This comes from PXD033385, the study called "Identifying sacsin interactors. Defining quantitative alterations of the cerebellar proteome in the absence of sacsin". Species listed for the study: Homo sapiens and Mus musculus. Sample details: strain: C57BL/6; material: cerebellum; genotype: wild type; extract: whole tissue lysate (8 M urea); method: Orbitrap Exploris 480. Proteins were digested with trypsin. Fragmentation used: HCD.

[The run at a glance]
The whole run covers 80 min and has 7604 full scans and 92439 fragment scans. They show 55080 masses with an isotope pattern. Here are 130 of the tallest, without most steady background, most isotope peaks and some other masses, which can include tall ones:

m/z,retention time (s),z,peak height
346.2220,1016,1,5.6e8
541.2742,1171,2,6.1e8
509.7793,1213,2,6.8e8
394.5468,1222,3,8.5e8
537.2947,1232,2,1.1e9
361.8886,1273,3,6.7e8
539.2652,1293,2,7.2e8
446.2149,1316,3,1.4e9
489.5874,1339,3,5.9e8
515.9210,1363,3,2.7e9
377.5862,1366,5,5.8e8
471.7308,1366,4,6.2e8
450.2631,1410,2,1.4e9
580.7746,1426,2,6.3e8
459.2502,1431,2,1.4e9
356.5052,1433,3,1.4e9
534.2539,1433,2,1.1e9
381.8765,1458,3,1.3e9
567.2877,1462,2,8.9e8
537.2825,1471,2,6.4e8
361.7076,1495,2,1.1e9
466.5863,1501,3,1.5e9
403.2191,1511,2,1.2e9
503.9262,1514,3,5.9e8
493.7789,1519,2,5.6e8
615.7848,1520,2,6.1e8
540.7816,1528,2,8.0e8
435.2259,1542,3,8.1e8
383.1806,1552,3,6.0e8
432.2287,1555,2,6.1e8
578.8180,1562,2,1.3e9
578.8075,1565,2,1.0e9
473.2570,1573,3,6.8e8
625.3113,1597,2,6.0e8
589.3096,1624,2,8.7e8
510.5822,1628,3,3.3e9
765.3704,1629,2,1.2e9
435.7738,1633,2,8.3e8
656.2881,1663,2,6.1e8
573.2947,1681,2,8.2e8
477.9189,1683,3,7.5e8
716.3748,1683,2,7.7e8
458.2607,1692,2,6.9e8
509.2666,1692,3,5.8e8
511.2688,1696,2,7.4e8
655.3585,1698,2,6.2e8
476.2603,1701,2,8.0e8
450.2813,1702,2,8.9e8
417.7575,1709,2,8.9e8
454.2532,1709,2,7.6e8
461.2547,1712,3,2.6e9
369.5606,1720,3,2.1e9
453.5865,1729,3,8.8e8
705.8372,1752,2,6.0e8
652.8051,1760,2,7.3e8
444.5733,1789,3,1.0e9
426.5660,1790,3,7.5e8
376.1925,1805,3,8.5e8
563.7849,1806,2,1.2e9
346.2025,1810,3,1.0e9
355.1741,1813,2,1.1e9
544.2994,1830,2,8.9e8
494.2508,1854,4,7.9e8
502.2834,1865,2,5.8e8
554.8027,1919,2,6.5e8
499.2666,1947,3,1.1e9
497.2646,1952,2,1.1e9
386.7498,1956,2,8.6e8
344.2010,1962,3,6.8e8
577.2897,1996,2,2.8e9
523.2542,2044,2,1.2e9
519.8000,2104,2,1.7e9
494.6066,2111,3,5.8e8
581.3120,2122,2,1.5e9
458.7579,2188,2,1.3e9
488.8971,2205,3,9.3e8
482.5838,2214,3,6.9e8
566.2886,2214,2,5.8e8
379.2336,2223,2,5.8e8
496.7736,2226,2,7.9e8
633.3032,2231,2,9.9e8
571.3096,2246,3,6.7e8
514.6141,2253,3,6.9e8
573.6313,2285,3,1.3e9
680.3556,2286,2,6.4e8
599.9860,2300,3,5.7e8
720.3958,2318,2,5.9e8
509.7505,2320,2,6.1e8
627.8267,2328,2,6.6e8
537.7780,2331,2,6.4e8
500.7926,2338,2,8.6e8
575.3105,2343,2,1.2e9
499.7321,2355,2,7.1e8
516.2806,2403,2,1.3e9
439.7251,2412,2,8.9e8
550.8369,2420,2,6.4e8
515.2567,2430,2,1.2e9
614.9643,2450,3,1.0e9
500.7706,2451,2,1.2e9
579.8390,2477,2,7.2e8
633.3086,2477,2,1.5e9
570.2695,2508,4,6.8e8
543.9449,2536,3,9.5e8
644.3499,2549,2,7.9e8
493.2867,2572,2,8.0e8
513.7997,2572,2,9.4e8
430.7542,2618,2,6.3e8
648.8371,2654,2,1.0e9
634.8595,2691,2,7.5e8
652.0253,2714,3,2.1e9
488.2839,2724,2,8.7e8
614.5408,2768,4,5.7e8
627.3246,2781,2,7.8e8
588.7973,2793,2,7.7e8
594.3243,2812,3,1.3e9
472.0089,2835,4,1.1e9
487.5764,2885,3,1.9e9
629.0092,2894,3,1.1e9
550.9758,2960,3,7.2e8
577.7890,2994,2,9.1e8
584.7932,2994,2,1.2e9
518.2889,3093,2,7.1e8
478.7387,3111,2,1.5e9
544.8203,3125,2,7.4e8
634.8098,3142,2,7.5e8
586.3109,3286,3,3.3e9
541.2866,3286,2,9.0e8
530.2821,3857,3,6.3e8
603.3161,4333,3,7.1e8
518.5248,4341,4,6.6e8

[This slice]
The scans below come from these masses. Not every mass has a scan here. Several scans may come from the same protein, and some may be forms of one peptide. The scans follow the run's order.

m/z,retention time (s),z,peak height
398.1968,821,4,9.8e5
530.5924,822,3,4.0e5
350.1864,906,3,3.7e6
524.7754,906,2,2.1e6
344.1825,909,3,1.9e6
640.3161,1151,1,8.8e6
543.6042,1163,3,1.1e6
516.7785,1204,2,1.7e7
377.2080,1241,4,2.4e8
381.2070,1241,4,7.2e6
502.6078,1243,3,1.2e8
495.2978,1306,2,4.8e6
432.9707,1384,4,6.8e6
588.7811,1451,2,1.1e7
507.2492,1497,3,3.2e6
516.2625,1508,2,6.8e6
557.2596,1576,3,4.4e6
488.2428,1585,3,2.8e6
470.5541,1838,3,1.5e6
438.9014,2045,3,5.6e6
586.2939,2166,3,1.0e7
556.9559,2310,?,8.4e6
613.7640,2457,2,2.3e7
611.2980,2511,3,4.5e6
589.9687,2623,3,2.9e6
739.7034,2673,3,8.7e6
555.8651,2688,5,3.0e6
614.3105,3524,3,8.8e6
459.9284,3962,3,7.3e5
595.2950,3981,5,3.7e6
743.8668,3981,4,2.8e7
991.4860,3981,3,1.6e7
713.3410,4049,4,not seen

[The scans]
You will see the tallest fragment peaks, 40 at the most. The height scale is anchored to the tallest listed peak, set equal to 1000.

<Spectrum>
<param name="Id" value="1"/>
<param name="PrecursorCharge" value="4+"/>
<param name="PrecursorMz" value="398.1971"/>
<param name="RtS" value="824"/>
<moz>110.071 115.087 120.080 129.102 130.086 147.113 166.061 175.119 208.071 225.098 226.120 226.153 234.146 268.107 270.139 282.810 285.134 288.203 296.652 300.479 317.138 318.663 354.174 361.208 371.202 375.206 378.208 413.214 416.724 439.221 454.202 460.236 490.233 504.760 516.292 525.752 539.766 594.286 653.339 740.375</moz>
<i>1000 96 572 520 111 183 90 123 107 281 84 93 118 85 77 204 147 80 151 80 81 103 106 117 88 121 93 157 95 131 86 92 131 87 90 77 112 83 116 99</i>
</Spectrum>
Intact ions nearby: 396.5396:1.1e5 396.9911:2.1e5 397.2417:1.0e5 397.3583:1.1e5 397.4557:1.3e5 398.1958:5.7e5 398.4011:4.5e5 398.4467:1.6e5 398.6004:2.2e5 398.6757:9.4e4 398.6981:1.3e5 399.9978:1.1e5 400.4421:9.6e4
Assignment: FHNLNSHSHNNLR
P(correct): 99%
Marked peaks: 110.07: imm(H), 120.08: imm(F), 175.12: y1, 225.10: int SH, 285.13: b2, 288.20: y2, 318.66: y5-NH3²⁺, 439.22: y7²⁺, 516.29: y4, 539.77: y9²⁺, 653.34: y5, 740.38: y6

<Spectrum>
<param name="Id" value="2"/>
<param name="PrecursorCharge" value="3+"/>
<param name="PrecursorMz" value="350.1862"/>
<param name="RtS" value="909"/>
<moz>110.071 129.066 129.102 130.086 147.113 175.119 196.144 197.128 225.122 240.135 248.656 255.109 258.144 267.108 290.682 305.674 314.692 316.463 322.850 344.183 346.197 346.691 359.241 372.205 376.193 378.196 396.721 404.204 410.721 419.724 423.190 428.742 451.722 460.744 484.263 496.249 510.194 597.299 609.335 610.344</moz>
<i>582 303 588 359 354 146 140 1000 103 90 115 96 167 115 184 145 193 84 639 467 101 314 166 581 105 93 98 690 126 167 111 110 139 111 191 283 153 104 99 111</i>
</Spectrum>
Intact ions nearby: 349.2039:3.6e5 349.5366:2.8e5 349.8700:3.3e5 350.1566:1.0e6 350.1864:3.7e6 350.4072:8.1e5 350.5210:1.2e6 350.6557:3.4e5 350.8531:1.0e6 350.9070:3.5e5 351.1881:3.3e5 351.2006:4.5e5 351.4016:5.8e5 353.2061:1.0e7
Assignment: QIDRIM[+15.9949]EK
P(correct): 99%
Marked peaks: 129.10: y1-H2O, 130.09: y1-NH3, 147.11: y1, 225.12: b2-NH3, 258.14: y2-H2O, 314.69: y5-CH4SO²⁺, 344.18: prec-H2O³⁺, 346.69: y5²⁺, 372.21: y6-CH4SO²⁺, 378.20: b6-H2O²⁺, 404.20: y6²⁺, 423.19: y3, 451.72: b7²⁺, 460.74: y7²⁺, 496.25: b4-NH3, 609.34: b5-NH3

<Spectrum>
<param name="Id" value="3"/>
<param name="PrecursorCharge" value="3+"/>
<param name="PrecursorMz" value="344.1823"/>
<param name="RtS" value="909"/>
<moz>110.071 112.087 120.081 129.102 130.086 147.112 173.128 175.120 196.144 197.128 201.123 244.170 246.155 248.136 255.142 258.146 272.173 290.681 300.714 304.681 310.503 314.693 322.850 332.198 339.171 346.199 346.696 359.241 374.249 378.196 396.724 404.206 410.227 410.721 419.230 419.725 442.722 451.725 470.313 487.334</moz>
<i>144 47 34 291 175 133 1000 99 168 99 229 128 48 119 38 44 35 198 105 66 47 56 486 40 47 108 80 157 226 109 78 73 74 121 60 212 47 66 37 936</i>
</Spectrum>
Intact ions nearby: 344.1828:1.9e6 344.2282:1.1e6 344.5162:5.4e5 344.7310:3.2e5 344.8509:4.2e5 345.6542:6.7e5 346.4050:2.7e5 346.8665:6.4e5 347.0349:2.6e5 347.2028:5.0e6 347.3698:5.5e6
Assignment: QID[-18.0106]RIM[+15.9949]EK
P(correct): 30%
Lower-ranked matches: anything else, probability 70%
Marked peaks: 112.09: imm(R-NH3), 129.10: y1-H2O, 130.09: y1-NH3, 147.11: y1, 248.14: b4²⁺, 258.15: y2-H2O, 304.68: b5²⁺, 314.69: y5-CH4SO²⁺, 322.85: prec-CH4SO³⁺, 339.17: b3, 346.70: y5²⁺, 378.20: b6²⁺, 442.72: b7²⁺

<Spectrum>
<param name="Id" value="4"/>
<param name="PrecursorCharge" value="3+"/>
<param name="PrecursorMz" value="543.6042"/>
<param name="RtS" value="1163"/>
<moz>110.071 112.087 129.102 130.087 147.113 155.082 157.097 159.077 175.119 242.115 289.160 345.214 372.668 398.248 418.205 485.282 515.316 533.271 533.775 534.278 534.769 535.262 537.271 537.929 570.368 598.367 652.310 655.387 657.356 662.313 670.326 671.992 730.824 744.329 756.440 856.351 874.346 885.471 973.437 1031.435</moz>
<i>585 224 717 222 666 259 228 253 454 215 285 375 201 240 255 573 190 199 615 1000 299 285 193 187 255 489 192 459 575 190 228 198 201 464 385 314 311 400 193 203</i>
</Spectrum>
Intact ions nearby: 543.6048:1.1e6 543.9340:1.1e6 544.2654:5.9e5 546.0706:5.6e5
Assignment: RLQSIGTENT[-18.0106]EENR
P(correct): 65%
Lower-ranked matches: RLQSIGTENTE[-18.0106]ENR, probability 20%; anything else, probability 15%
Positional isomers that this scan does not fully resolve.
Marked peaks for the first candidate: 112.09: imm(R-NH3), 175.12: y1, 289.16: y2, 372.67: y6²⁺, 398.25: b3, 418.21: y3, 485.28: b4, 533.27: b10-NH3²⁺, 537.93: prec-NH3³⁺, 570.37: a5, 598.37: b5, 655.39: b6, 662.31: b12-NH3²⁺, 744.33: y6, 756.44: b7, 856.35: y7-NH3, 885.47: b8, 1031.44: y9

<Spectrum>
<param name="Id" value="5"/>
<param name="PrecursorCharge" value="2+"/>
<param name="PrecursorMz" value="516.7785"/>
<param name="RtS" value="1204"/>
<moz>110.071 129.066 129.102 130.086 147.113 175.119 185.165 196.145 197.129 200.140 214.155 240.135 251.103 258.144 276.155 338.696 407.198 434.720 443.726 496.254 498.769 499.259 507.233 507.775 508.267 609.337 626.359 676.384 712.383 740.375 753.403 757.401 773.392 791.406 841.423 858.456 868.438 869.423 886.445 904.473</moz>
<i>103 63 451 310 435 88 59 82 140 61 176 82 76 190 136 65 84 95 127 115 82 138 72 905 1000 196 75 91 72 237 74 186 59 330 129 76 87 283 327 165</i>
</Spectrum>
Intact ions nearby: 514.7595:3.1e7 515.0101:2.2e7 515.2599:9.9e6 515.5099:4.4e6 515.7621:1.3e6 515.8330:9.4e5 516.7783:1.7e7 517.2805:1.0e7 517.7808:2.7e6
Relative to scan 2, this peptide measures about 15.99 Da lighter. Shared peaks include that scan's y1. Moved by the same mass, divided by the ion's charge: that scan's b7²⁺ to 443.73, y3 to 407.20, y5²⁺ to 338.70.
Assignment: QIDRIMEK
P(correct): 99%
Marked peaks: 129.10: y1-H2O, 130.09: y1-NH3, 147.11: y1, 214.16: a2, 258.14: y2-H2O, 276.16: y2, 338.70: y5²⁺, 407.20: y3, 434.72: b7-H2O²⁺, 443.73: b7²⁺, 496.25: b4-NH3, 507.78: prec-H2O²⁺, 508.27: prec-NH3²⁺, 609.34: b5-NH3, 626.36: b5, 676.38: y5, 740.38: b6-NH3, 757.40: b6, 773.39: y6-H2O, 791.41: y6, 868.44: b7-H2O, 869.42: b7-NH3, 886.45: b7

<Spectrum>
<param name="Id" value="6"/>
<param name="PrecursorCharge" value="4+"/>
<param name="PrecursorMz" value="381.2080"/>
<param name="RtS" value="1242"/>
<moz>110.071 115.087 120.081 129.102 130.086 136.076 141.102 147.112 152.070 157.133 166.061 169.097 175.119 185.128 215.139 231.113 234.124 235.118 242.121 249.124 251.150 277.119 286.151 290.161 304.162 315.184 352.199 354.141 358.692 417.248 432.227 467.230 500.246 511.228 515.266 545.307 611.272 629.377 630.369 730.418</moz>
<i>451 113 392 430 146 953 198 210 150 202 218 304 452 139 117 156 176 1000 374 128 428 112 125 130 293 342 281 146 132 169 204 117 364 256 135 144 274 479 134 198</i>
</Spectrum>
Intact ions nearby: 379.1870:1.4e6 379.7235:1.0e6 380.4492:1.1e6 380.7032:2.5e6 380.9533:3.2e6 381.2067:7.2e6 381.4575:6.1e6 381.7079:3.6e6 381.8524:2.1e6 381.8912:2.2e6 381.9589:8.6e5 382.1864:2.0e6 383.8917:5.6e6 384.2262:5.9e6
Assignment: PHP[+15.9949]YPALTPEQKK
P(correct): 30%
Lower-ranked matches: anything else, probability 70%
Marked peaks: 110.07: imm(H), 129.10: y1-H2O, 130.09: y1-NH3, 136.08: imm(Y), 147.11: y1, 235.12: b2, 315.18: y5²⁺, 511.23: b4

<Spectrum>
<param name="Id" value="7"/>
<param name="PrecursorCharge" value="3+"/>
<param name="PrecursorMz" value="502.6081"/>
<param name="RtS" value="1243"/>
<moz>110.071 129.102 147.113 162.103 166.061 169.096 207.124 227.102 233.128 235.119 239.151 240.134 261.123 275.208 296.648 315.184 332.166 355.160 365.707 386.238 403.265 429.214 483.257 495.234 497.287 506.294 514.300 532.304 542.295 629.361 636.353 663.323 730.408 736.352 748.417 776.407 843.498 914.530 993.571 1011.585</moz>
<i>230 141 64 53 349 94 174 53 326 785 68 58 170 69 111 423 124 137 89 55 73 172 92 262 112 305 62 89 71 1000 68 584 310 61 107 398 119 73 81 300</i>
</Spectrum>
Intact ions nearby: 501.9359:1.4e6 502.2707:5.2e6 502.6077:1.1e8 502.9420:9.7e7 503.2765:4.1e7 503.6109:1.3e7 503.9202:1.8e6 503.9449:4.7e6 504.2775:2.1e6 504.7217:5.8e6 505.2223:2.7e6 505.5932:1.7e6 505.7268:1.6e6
Assignment: PHPYPALTPEQKK
P(correct): 99%
Marked peaks: 110.07: imm(H), 129.10: y1-H2O, 147.11: y1, 169.10: int PA, 207.12: a2, 227.10: int PE, 233.13: int PY-CO, 235.12: b2, 261.12: int PY, 275.21: y2, 296.65: b5²⁺, 315.18: y5²⁺, 355.16: int PEQ, 365.71: y6²⁺, 386.24: y3-NH3, 403.27: y3, 429.21: int PYPA, 483.26: int PEQK, 495.23: b4, 497.29: y9-H2O²⁺, 506.29: y9²⁺, 514.30: y4-H2O, 532.30: y4, 542.30: int PYPAL, 629.36: y5, 636.35: y11²⁺, 663.32: b6, 730.41: y6, 748.42: a7, 776.41: b7, 843.50: y7, 914.53: y8, 993.57: y9-H2O, 1011.59: y9

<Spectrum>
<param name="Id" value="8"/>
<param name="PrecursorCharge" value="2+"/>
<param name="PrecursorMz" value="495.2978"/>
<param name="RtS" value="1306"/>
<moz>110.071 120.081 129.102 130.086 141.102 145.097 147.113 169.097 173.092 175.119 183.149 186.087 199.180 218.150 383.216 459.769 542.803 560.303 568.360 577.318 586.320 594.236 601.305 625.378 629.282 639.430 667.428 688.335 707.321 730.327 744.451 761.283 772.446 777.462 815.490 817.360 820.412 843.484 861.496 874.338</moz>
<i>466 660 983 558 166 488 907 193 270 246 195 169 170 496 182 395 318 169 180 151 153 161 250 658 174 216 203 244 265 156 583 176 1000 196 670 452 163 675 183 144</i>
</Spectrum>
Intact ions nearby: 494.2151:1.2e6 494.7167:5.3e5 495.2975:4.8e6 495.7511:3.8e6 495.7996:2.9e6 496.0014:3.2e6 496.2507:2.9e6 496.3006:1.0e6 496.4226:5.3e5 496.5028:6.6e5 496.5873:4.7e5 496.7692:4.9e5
Assignment: VRQALGFAK
P(correct): 99%
Marked peaks: 120.08: imm(F), 129.10: y1-H2O, 130.09: y1-NH3, 147.11: y1, 218.15: y2, 568.36: b5, 625.38: b6, 744.45: a7, 772.45: b7, 815.49: a8, 843.48: b8

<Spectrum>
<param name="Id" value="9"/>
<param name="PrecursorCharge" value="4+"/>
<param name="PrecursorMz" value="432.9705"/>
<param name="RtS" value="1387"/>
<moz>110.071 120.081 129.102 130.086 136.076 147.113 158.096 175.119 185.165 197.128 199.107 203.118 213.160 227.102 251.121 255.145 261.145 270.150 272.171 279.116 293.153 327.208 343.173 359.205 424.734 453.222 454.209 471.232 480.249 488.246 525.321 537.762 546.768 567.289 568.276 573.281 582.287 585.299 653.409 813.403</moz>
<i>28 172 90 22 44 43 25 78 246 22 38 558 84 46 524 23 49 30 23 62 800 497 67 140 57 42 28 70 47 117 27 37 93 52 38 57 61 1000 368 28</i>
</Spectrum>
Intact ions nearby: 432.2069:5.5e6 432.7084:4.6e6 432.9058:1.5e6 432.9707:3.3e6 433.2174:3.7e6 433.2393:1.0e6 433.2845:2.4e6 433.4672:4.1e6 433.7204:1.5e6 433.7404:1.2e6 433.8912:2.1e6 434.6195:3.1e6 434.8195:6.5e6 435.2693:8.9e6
Assignment: unknown

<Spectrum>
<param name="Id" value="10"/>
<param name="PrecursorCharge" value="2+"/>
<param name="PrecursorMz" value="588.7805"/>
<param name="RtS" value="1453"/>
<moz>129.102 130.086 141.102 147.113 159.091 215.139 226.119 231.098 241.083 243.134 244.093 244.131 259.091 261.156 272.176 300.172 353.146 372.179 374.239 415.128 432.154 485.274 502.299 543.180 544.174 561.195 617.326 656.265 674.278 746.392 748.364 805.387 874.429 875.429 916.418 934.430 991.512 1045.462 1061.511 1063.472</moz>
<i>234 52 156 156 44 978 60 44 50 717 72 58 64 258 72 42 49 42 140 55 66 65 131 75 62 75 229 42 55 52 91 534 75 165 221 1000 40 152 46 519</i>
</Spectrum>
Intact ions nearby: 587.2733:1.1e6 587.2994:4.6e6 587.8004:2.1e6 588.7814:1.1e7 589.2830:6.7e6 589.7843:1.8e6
Assignment: IEEGMDQINK
P(correct): 99%
Marked peaks: 129.10: y1-H2O, 130.09: y1-NH3, 147.11: y1, 215.14: a2, 231.10: int EE-CO, 241.08: int EE-H2O, 243.13: b2, 244.09: int DQ, 244.13: y2-NH3, 259.09: int EE, 261.16: y2, 372.18: b3, 374.24: y3, 432.15: int GMDQ, 485.27: y4-NH3, 502.30: y4, 617.33: y5, 748.36: y6, 805.39: y7, 934.43: y8, 1045.46: y9-H2O, 1063.47: y9

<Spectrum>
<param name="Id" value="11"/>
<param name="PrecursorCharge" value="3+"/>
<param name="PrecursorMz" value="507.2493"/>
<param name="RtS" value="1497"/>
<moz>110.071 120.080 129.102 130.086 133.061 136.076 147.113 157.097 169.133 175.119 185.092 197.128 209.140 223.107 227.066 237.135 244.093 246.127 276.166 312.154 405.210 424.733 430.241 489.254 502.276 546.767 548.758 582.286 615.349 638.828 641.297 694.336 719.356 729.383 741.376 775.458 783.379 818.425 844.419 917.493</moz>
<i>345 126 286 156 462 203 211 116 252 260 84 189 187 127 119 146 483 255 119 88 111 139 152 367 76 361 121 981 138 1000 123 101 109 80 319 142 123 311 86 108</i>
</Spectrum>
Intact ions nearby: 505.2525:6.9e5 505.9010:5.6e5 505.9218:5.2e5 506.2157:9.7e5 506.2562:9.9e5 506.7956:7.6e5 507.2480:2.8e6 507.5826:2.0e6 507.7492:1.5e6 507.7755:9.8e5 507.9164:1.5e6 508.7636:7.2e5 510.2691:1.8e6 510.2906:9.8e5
Assignment: DQLADESLESTRR
P(correct): 99%
Marked peaks: 175.12: y1, 227.07: b2-NH3, 244.09: b2, 424.73: y7²⁺, 489.25: y8²⁺, 502.28: y4-NH3, 546.77: y9²⁺, 582.29: y10²⁺, 638.83: y11²⁺

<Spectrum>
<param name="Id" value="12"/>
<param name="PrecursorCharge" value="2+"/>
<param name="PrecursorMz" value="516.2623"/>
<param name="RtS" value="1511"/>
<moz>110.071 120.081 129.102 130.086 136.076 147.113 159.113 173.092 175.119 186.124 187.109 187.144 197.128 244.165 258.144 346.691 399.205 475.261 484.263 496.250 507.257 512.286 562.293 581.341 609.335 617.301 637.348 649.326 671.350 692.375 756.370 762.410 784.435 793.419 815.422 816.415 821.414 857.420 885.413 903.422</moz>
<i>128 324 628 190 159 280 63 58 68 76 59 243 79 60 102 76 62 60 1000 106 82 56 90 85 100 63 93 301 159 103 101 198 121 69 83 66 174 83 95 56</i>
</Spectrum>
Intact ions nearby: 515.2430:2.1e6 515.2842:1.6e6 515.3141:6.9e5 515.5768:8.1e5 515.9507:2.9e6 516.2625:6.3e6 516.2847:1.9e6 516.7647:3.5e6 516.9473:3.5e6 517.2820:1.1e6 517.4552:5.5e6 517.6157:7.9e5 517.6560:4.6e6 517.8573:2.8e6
Against scan 5, the neutral mass is about 1.03 Da lighter. Recurring here: scan 5's y1. Moved by the same mass: that scan's b6 to 756.37, b7 to 885.41.
Assignment: [-17.0265]-QIDRIM[+15.9949]EK
P(correct): 99%
Marked peaks: 129.10: y1-H2O, 130.09: y1-NH3, 147.11: y1, 197.13: a2, 258.14: y2-H2O, 346.69: y5²⁺, 484.26: prec-CH4SO²⁺, 496.25: b4, 507.26: prec-H2O²⁺, 581.34: a5, 609.34: b5, 692.38: y5, 756.37: b6, 821.41: b7-CH4SO, 857.42: a7, 885.41: b7

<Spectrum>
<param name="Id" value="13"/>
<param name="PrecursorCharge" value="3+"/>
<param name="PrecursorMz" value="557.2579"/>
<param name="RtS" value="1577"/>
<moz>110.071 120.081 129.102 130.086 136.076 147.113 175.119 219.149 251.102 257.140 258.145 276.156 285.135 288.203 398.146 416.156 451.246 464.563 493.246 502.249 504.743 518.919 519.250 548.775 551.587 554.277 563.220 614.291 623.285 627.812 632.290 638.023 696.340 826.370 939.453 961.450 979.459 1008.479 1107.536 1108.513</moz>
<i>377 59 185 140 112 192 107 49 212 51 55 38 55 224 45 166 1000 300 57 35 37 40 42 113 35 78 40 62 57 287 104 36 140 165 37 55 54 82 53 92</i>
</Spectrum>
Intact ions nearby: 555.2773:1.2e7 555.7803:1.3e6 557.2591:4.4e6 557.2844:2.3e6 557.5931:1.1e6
Assignment: DYHFVTSREQMEK
P(correct): 99%
Marked peaks: 110.07: imm(H), 120.08: imm(F), 129.10: y1-H2O, 130.09: y1-NH3, 136.08: imm(Y), 147.11: y1, 251.10: a2, 257.14: int HF-CO, 258.15: y2-H2O, 276.16: y2, 285.14: int HF, 398.15: b3-H2O, 416.16: b3, 464.56: y11³⁺, 504.74: y8²⁺, 518.92: y12³⁺, 519.25: y12³⁺ isotope, 551.59: prec-NH3³⁺, 554.28: y9²⁺, 563.22: b4, 623.29: b10-H2O²⁺, 627.81: y10²⁺, 632.29: b10²⁺, 696.34: y11²⁺, 1008.48: y8, 1107.54: y9

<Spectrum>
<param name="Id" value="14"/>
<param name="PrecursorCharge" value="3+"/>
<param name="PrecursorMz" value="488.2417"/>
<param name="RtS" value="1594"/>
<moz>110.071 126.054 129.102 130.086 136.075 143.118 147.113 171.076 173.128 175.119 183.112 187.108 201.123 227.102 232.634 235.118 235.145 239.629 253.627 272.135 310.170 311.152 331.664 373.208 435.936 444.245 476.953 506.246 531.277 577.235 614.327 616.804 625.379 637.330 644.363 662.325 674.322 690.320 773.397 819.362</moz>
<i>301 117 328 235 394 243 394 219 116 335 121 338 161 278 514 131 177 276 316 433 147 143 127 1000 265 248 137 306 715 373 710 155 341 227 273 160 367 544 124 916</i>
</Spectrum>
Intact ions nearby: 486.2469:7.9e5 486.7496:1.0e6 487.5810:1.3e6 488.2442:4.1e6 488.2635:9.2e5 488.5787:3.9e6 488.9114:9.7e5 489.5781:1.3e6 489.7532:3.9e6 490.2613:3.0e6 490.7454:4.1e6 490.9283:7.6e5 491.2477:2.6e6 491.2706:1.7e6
Assignment: ES[-18.0106]PSHGLELSAPEK
P(correct): 30%
Lower-ranked matches: ESPS[-18.0106]HGLELSAPEK, probability 30%; E[-18.0106]SPSHGLELSAPEK, probability 20%; ESPSHGLE[-18.0106]LSAPEK, probability 5%; anything else, probability 15%
Positional isomers that this scan does not fully resolve.
Marked peaks for the first candidate: 110.07: imm(H), 129.10: y1-H2O, 130.09: y1-NH3, 147.11: y1, 171.08: a2, 173.13: int LS-CO, 183.11: int LS-H2O, 187.11: y3²⁺, 201.12: int LS, 227.10: int PE, 373.21: y3, 444.25: y4, 531.28: y5, 577.24: b6, 644.36: y6, 662.33: a7, 690.32: b7, 773.40: y7, 819.36: b8

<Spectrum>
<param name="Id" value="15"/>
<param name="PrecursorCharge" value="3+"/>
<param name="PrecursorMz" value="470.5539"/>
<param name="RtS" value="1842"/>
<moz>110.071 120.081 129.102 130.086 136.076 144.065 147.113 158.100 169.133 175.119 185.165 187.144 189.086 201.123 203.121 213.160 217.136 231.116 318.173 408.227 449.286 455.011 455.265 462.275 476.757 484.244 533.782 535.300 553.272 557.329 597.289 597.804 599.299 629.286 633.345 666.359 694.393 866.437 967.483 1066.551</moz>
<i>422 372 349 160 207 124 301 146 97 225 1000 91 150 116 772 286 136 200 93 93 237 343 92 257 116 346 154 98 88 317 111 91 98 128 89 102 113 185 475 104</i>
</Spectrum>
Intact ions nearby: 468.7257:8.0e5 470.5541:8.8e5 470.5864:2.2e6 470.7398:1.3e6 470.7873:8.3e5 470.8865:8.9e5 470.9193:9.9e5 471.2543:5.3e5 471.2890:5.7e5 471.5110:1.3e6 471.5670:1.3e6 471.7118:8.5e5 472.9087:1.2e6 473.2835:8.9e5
Assignment: DTSC[+57.0215]LAERWSGK
P(correct): 90%
Marked peaks: 129.10: y1-H2O, 130.09: y1-NH3, 147.11: y1, 189.09: a2, 597.29: y10²⁺, 633.35: y5

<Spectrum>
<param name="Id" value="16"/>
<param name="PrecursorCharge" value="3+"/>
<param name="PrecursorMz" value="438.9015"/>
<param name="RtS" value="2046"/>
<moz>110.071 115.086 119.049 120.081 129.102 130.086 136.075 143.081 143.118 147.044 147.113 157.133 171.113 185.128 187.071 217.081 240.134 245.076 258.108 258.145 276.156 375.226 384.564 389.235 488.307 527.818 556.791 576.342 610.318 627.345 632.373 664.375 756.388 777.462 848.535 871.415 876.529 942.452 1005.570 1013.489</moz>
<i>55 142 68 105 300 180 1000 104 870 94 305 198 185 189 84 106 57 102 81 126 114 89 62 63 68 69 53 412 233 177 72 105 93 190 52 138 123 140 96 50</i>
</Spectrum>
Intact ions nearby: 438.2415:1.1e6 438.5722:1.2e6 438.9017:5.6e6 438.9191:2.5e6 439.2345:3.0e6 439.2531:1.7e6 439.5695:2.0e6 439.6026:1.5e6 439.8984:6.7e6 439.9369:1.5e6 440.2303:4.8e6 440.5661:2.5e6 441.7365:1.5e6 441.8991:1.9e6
Assignment: GILAADES[-18.0106]TGSIAK
P(correct): 25%
Lower-ranked matches: GILAADEST[-18.0106]GSIAK, probability 5%; anything else, probability 70%
Positional isomers that this scan does not fully resolve.
Marked peaks for the first candidate: 129.10: y1-H2O, 130.09: y1-NH3, 143.12: a2, 147.11: y1, 171.11: b2, 240.13: int GSI-H2O, 258.11: int AAD, 258.15: int GSI, 576.34: y6, 627.35: y7-H2O, 756.39: y8-H2O, 871.42: y9-H2O, 942.45: y10-H2O, 1013.49: y11-H2O

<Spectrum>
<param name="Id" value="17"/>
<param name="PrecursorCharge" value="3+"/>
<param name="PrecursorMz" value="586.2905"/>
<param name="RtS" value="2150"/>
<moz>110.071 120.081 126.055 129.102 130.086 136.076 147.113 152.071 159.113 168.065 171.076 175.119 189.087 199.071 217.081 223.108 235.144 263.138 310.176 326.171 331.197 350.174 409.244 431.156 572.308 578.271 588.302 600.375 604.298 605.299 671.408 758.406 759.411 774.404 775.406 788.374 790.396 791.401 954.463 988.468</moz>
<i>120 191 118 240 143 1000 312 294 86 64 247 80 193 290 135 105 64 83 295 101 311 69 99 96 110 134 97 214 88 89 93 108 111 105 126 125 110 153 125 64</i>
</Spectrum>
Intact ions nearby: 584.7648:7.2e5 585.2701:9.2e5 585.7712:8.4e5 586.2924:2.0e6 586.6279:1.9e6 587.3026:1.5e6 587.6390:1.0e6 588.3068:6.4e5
Assignment: QVTPDGESDEVGVIPSK
P(correct): 60%
Lower-ranked matches: anything else, probability 40%
Marked peaks: 129.10: y1-H2O, 130.09: y1-NH3, 147.11: y1, 331.20: y3, 600.38: y6

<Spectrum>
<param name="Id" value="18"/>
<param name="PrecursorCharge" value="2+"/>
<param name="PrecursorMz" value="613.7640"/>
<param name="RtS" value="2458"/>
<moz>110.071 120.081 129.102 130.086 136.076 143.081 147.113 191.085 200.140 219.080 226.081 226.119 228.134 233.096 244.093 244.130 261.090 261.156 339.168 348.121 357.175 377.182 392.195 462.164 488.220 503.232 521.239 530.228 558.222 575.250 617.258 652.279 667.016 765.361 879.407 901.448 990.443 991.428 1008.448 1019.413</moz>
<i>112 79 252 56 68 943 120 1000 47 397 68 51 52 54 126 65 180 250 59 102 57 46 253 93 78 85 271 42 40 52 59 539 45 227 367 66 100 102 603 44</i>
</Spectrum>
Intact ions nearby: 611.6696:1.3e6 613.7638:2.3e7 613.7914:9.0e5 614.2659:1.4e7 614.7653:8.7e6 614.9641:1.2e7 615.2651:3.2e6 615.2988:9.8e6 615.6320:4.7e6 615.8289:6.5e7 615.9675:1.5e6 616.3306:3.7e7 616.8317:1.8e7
Assignment: SMENIMEMNK
P(correct): 99%
Marked peaks: 129.10: y1-H2O, 130.09: y1-NH3, 147.11: y1, 191.09: a2, 200.14: int NI-CO, 219.08: b2, 226.08: int EN-H2O, 228.13: int NI, 233.10: int ME-CO, 244.09: int EN, 244.13: y2-NH3, 261.09: int ME, 261.16: y2, 339.17: int ENI-H2O, 348.12: b3, 357.18: int ENI, 392.20: y3, 462.16: b4, 488.22: int MENI, 503.23: y4-H2O, 521.24: y4, 558.22: b5-NH3, 575.25: b5, 652.28: y5, 765.36: y6, 879.41: y7, 990.44: y8-H2O, 991.43: y8-NH3, 1008.45: y8

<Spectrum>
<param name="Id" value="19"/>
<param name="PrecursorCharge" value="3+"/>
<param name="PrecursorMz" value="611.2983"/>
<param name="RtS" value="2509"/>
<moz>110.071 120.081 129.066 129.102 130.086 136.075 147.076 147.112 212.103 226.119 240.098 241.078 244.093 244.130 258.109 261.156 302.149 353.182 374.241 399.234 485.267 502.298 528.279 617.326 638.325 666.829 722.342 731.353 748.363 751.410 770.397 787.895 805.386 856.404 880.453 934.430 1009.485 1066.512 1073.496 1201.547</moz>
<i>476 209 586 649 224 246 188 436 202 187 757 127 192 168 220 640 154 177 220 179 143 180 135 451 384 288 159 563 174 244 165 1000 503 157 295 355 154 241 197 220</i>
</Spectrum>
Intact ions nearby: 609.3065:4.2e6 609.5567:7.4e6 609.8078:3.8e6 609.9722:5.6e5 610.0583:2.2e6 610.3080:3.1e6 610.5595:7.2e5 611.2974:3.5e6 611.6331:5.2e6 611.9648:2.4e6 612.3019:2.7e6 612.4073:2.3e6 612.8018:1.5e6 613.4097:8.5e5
Compared with scan 10, this peptide measures about 655.33 Da heavier. Shared peaks include that scan's y1, y2, y3, y4, y5, y6, y7 and y8.
Assignment: EQLERIEEGMDQINK
P(correct): 99%
Marked peaks: 129.10: y1-H2O, 130.09: y1-NH3, 147.11: y1, 240.10: b2-H2O, 244.09: int DQ, 244.13: y2-NH3, 258.11: b2, 261.16: y2, 353.18: b3-H2O, 374.24: y3, 399.23: int LER, 485.27: y4-NH3, 502.30: y4, 528.28: int ERIE, 617.33: y5, 638.33: b5-H2O, 666.83: y11²⁺, 722.34: y12-H2O²⁺, 731.35: y12²⁺, 748.36: y6, 751.41: b6-H2O, 787.90: y13²⁺, 805.39: y7, 880.45: b7-H2O, 934.43: y8, 1009.49: b8-H2O, 1066.51: b9-H2O

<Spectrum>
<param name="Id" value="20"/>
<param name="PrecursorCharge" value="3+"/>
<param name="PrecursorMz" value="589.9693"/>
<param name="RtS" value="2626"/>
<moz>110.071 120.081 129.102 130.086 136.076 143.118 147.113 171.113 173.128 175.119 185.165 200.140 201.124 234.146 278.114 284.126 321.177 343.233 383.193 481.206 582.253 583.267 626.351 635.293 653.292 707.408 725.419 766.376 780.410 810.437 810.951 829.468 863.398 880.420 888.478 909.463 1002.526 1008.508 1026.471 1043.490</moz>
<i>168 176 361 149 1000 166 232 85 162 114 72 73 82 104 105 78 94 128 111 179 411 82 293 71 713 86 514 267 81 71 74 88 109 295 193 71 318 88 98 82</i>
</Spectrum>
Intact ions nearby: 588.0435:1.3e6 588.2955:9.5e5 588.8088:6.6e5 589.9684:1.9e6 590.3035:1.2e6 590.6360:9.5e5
Assignment: KLTPGEVYNLATC[+57.0215]SSK
P(correct): 99%
Marked peaks: 129.10: y1-H2O, 130.09: y1-NH3, 136.08: imm(Y), 147.11: y1, 234.15: y2, 278.11: int YN, 284.13: int PGE, 321.18: y3, 343.23: b3, 383.19: int PGEV, 481.21: y4, 582.25: y5, 626.35: b6, 653.29: y6, 707.41: b7-H2O, 725.42: b7, 766.38: y7, 863.40: y8-NH3, 880.42: y8, 888.48: b8, 1002.53: b9, 1043.49: y9

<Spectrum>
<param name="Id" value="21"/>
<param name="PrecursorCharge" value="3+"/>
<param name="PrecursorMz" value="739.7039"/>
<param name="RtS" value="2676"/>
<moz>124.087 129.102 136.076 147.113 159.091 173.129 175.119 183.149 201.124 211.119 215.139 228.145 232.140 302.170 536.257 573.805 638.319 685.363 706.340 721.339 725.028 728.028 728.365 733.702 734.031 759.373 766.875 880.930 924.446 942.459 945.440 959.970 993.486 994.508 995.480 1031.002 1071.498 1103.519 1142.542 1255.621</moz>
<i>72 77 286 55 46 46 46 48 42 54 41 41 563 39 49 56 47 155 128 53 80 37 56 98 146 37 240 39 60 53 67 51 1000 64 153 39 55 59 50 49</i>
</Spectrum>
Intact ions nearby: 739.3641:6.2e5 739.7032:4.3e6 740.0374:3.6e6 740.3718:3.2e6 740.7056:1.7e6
Assignment: ARAASLDGAEEALWTTRADGR
P(correct): 99%
Marked peaks: 159.09: imm(W), 173.13: int SL-CO, 175.12: y1, 201.12: int SL, 211.12: b2-NH3, 228.15: b2, 232.14: y2, 536.26: b11²⁺, 573.81: y10²⁺, 638.32: y11²⁺, 685.36: b7, 733.70: prec-H2O³⁺, 734.03: prec-NH3³⁺, 759.37: y7-NH3, 766.88: y14²⁺, 880.93: y16²⁺, 924.45: y17²⁺, 942.46: b10, 945.44: y8-NH3, 959.97: y18²⁺, 993.49: b19²⁺, 995.48: y19²⁺, 1071.50: b11, 1142.54: b12, 1255.62: b13

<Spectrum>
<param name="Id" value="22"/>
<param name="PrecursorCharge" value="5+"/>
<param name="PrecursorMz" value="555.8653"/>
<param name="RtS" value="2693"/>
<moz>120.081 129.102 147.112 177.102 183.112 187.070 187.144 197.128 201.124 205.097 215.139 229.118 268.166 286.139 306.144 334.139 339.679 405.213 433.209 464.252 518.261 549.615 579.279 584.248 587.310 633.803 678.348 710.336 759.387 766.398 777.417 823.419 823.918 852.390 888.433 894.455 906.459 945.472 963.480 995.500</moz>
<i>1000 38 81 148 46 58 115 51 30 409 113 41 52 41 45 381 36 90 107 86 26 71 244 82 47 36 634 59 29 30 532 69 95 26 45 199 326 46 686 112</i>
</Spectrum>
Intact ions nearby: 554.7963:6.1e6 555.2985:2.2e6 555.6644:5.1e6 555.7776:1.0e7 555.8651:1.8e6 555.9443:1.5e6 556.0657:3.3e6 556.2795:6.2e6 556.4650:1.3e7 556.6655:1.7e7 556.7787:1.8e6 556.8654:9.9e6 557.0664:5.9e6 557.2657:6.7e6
Assignment: HM[+15.9949]ALDMGNEIDTQNRQIDRIMEK via the M+1 peak
P(correct): 50%
Lower-ranked matches: anything else, probability 50%
Marked peaks: 129.10: y1-H2O, 147.11: y1, 549.62: y13³⁺, 584.25: b5, 587.31: y14³⁺, 766.40: y12²⁺, 823.92: y13²⁺

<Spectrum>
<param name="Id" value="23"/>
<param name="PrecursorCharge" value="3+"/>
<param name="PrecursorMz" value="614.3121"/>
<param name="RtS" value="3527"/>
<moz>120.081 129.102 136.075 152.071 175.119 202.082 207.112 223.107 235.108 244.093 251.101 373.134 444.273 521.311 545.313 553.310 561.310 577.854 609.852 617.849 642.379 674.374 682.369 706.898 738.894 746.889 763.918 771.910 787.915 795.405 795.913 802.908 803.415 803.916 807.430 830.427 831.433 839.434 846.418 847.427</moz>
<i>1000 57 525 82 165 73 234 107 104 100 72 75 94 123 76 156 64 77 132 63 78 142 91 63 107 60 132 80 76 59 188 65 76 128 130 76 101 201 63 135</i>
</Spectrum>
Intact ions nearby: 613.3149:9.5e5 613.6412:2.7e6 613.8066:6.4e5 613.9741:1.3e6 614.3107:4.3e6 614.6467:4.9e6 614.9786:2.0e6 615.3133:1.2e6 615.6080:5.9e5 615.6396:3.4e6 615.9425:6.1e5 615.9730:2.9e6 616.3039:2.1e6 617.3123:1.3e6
Assignment: FSNEEIAM[+31.9898]ATVTALRR
P(correct): 85%
Lower-ranked matches: anything else, probability 15%
Marked peaks: 120.08: imm(F), 175.12: y1, 202.08: int SN, 207.11: a2, 235.11: b2, 244.09: int NE, 373.13: int NEE, 444.27: y8²⁺, 561.31: y10²⁺, 617.85: y11²⁺, 682.37: y12²⁺, 746.89: y13²⁺, 795.41: y14-NH3²⁺, 803.92: y14²⁺, 847.43: y15²⁺

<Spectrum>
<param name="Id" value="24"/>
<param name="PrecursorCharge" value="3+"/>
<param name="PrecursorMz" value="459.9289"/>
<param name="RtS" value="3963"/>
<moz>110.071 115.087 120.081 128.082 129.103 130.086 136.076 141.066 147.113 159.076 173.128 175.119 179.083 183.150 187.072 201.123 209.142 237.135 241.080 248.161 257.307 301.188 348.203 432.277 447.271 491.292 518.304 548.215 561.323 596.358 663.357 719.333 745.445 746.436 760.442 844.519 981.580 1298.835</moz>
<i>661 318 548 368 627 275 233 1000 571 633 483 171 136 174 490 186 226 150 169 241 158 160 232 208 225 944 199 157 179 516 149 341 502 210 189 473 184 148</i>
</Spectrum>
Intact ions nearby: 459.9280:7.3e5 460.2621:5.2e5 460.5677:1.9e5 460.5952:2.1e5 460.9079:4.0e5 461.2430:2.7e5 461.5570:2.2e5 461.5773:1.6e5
Assignment: ADPLHVALEIATK
P(correct): 99%
Marked peaks: 110.07: imm(H), 129.10: y1-H2O, 130.09: y1-NH3, 147.11: y1, 159.08: a2, 187.07: b2, 209.14: int HV-CO, 237.14: int HV, 248.16: y2, 301.19: y3-H2O, 348.20: int PLH, 432.28: y4, 447.27: int PLHV, 491.29: y9²⁺, 561.32: y5, 596.36: y11²⁺, 745.45: y7, 844.52: y8, 981.58: y9

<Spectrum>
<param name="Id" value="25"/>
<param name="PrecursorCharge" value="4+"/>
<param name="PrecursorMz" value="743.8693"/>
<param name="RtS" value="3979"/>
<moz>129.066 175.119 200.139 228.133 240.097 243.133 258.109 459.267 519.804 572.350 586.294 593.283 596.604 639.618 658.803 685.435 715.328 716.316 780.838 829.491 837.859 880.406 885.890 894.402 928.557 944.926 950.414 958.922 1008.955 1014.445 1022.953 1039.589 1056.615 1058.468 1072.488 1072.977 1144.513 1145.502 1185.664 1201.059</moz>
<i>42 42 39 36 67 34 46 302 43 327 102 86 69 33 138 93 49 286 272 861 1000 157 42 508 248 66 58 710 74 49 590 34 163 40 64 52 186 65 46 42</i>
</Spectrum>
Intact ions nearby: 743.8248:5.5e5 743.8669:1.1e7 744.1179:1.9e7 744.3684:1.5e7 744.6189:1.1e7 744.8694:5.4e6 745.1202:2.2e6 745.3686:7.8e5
Assignment: RVTNDARENEMDENLEQVSGIIGNLR
P(correct): 99%
Marked peaks: 175.12: y1, 200.14: int NL-CO, 228.13: int NL, 240.10: int EQ-H2O, 243.13: int LE, 258.11: int EQ, 459.27: y4, 519.80: y10-H2O²⁺, 572.35: y5, 586.29: b5, 593.28: b10²⁺, 596.60: b15³⁺, 639.62: b16³⁺, 658.80: b11²⁺, 685.44: y6, 715.33: b18³⁺, 716.32: b12²⁺, 780.84: b13²⁺, 829.49: y8, 837.86: b14²⁺, 885.89: b15-NH3²⁺, 894.40: b15²⁺, 928.56: y9, 950.41: b16-NH3²⁺, 958.92: b16²⁺, 1014.45: b17-NH3²⁺, 1022.95: b17²⁺, 1039.59: y10-NH3, 1056.62: y10, 1072.49: b18²⁺, 1144.51: b20²⁺, 1185.66: y11, 1201.06: b21²⁺

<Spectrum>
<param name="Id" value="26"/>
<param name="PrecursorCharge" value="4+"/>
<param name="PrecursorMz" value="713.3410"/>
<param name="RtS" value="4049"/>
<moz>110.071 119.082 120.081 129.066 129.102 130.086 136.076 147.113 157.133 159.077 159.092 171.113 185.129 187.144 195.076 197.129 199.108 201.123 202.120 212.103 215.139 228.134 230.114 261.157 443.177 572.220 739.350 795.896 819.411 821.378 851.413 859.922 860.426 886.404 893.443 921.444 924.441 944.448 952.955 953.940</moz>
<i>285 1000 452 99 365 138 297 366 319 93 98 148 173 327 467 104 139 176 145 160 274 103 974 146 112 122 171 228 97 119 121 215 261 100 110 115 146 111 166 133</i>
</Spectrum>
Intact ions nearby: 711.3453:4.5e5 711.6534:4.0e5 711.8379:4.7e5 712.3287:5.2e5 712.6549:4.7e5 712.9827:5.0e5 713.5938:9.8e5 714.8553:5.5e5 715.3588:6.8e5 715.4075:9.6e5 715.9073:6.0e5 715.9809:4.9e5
Assignment: TLVM[+15.9949]LDEQGEQLERIEEGM[+15.9949]DQINK
P(correct): 90%
Marked peaks: 129.10: y1-H2O, 130.09: y1-NH3, 147.11: y1, 187.14: a2, 197.13: b2-H2O, 215.14: b2, 261.16: y2, 739.35: y12²⁺, 795.90: y13²⁺, 821.38: y7, 851.41: y14-NH3²⁺, 859.92: y14²⁺, 860.43: y14²⁺ isotope, 924.44: y15²⁺, 944.45: y16-NH3²⁺, 952.96: y16²⁺

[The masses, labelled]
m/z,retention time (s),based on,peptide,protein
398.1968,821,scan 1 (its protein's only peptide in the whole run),FHNLNSHSHNNLR,Ogfr (rests on one peptide)
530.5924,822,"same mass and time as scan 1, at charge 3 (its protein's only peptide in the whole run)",FHNLNSHSHNNLR,Ogfr (rests on one peptide)
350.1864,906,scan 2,QIDRIM[+15.9949]EK,Snap25
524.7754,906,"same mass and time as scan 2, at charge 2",QIDRIM[+15.9949]EK,Snap25
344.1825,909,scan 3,QID[-18.0106]RIM[+15.9949]EK (only a guess),"Snap25, if the peptide is right"
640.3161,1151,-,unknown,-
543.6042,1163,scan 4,RLQSIGTENT[-18.0106]EENR (site uncertain),Aldoa
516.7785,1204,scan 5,QIDRIMEK,Snap25
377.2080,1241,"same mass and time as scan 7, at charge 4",PHPYPALTPEQKK,Aldoa
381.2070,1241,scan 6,PHP[+15.9949]YPALTPEQKK (only a guess),"Aldoa, if the peptide is right"
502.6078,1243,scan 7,PHPYPALTPEQKK,Aldoa
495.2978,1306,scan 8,VRQALGFAK,Acsbg1
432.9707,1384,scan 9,unknown,-
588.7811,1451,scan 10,IEEGMDQINK,Snap25 (or a close relative)
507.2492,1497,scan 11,DQLADESLESTRR,Snap25
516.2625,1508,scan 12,[-17.0265]-QIDRIM[+15.9949]EK,Snap25
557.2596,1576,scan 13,DYHFVTSREQMEK,Dlg1
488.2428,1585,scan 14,ES[-18.0106]PSHGLELSAPEK (site uncertain),Acsbg1
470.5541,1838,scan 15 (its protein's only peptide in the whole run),DTSC[+57.0215]LAERWSGK,Cnpy3 (rests on one peptide)
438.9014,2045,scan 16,GILAADES[-18.0106]TGSIAK (only a guess),"Aldoa, if the peptide is right"
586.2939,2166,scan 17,QVTPDGESDEVGVIPSK (uncertain),"Dlg1, if the peptide is right"
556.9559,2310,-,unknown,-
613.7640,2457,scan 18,SMENIMEMNK,Dlg1
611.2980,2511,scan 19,EQLERIEEGMDQINK,Snap25
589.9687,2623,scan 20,KLTPGEVYNLATC[+57.0215]SSK,Nptx1
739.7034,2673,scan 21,ARAASLDGAEEALWTTRADGR,Acsbg1
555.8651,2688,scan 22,HM[+15.9949]ALDMGNEIDTQNRQIDRIMEK via the M+1 peak (uncertain),"Snap25, if the peptide is right"
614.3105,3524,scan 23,FSNEEIAM[+31.9898]ATVTALRR,Aldoa
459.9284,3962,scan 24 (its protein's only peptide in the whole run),ADPLHVALEIATK,Arhgap39 (rests on one peptide)
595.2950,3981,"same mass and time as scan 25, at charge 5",RVTNDARENEMDENLEQVSGIIGNLR,Snap25
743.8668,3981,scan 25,RVTNDARENEMDENLEQVSGIIGNLR,Snap25
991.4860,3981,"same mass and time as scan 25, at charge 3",RVTNDARENEMDENLEQVSGIIGNLR,Snap25
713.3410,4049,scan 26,TLVM[+15.9949]LDEQGEQLERIEEGM[+15.9949]DQINK,Snap25

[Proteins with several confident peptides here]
- Scans 2, 5, 10, 11, 12, 19, 25 and 26: 6 peptides of Synaptosomal-associated protein 25 (Snap25, P60879). These scans cover residues 19-31, 46-69, 136-161 and 177-184 of its 206 residues. 1 of the peptides could also come from a close relative. Scans 3 and 22 may belong here too.
- Scans 4, 7 and 23: 3 peptides of Fructose-bisphosphate aldolase A (Aldoa, P05064). These scans cover residues 2-14, 43-56 and 244-259 of its 364 residues. Scans 6 and 16 may belong here too.
- Scans 8, 14 and 21: 3 peptides of Long-chain-fatty-acid--CoA ligase ACSBG1 (Acsbg1, Q99PU5). These scans cover residues 52-86 and 433-441 of its 721 residues.
- Scans 13 and 18: 2 peptides of Disks large homolog 1 (Dlg1, Q811D0). These scans cover residues 760-772 and 835-844 of its 905 residues. Scan 17 may belong here too.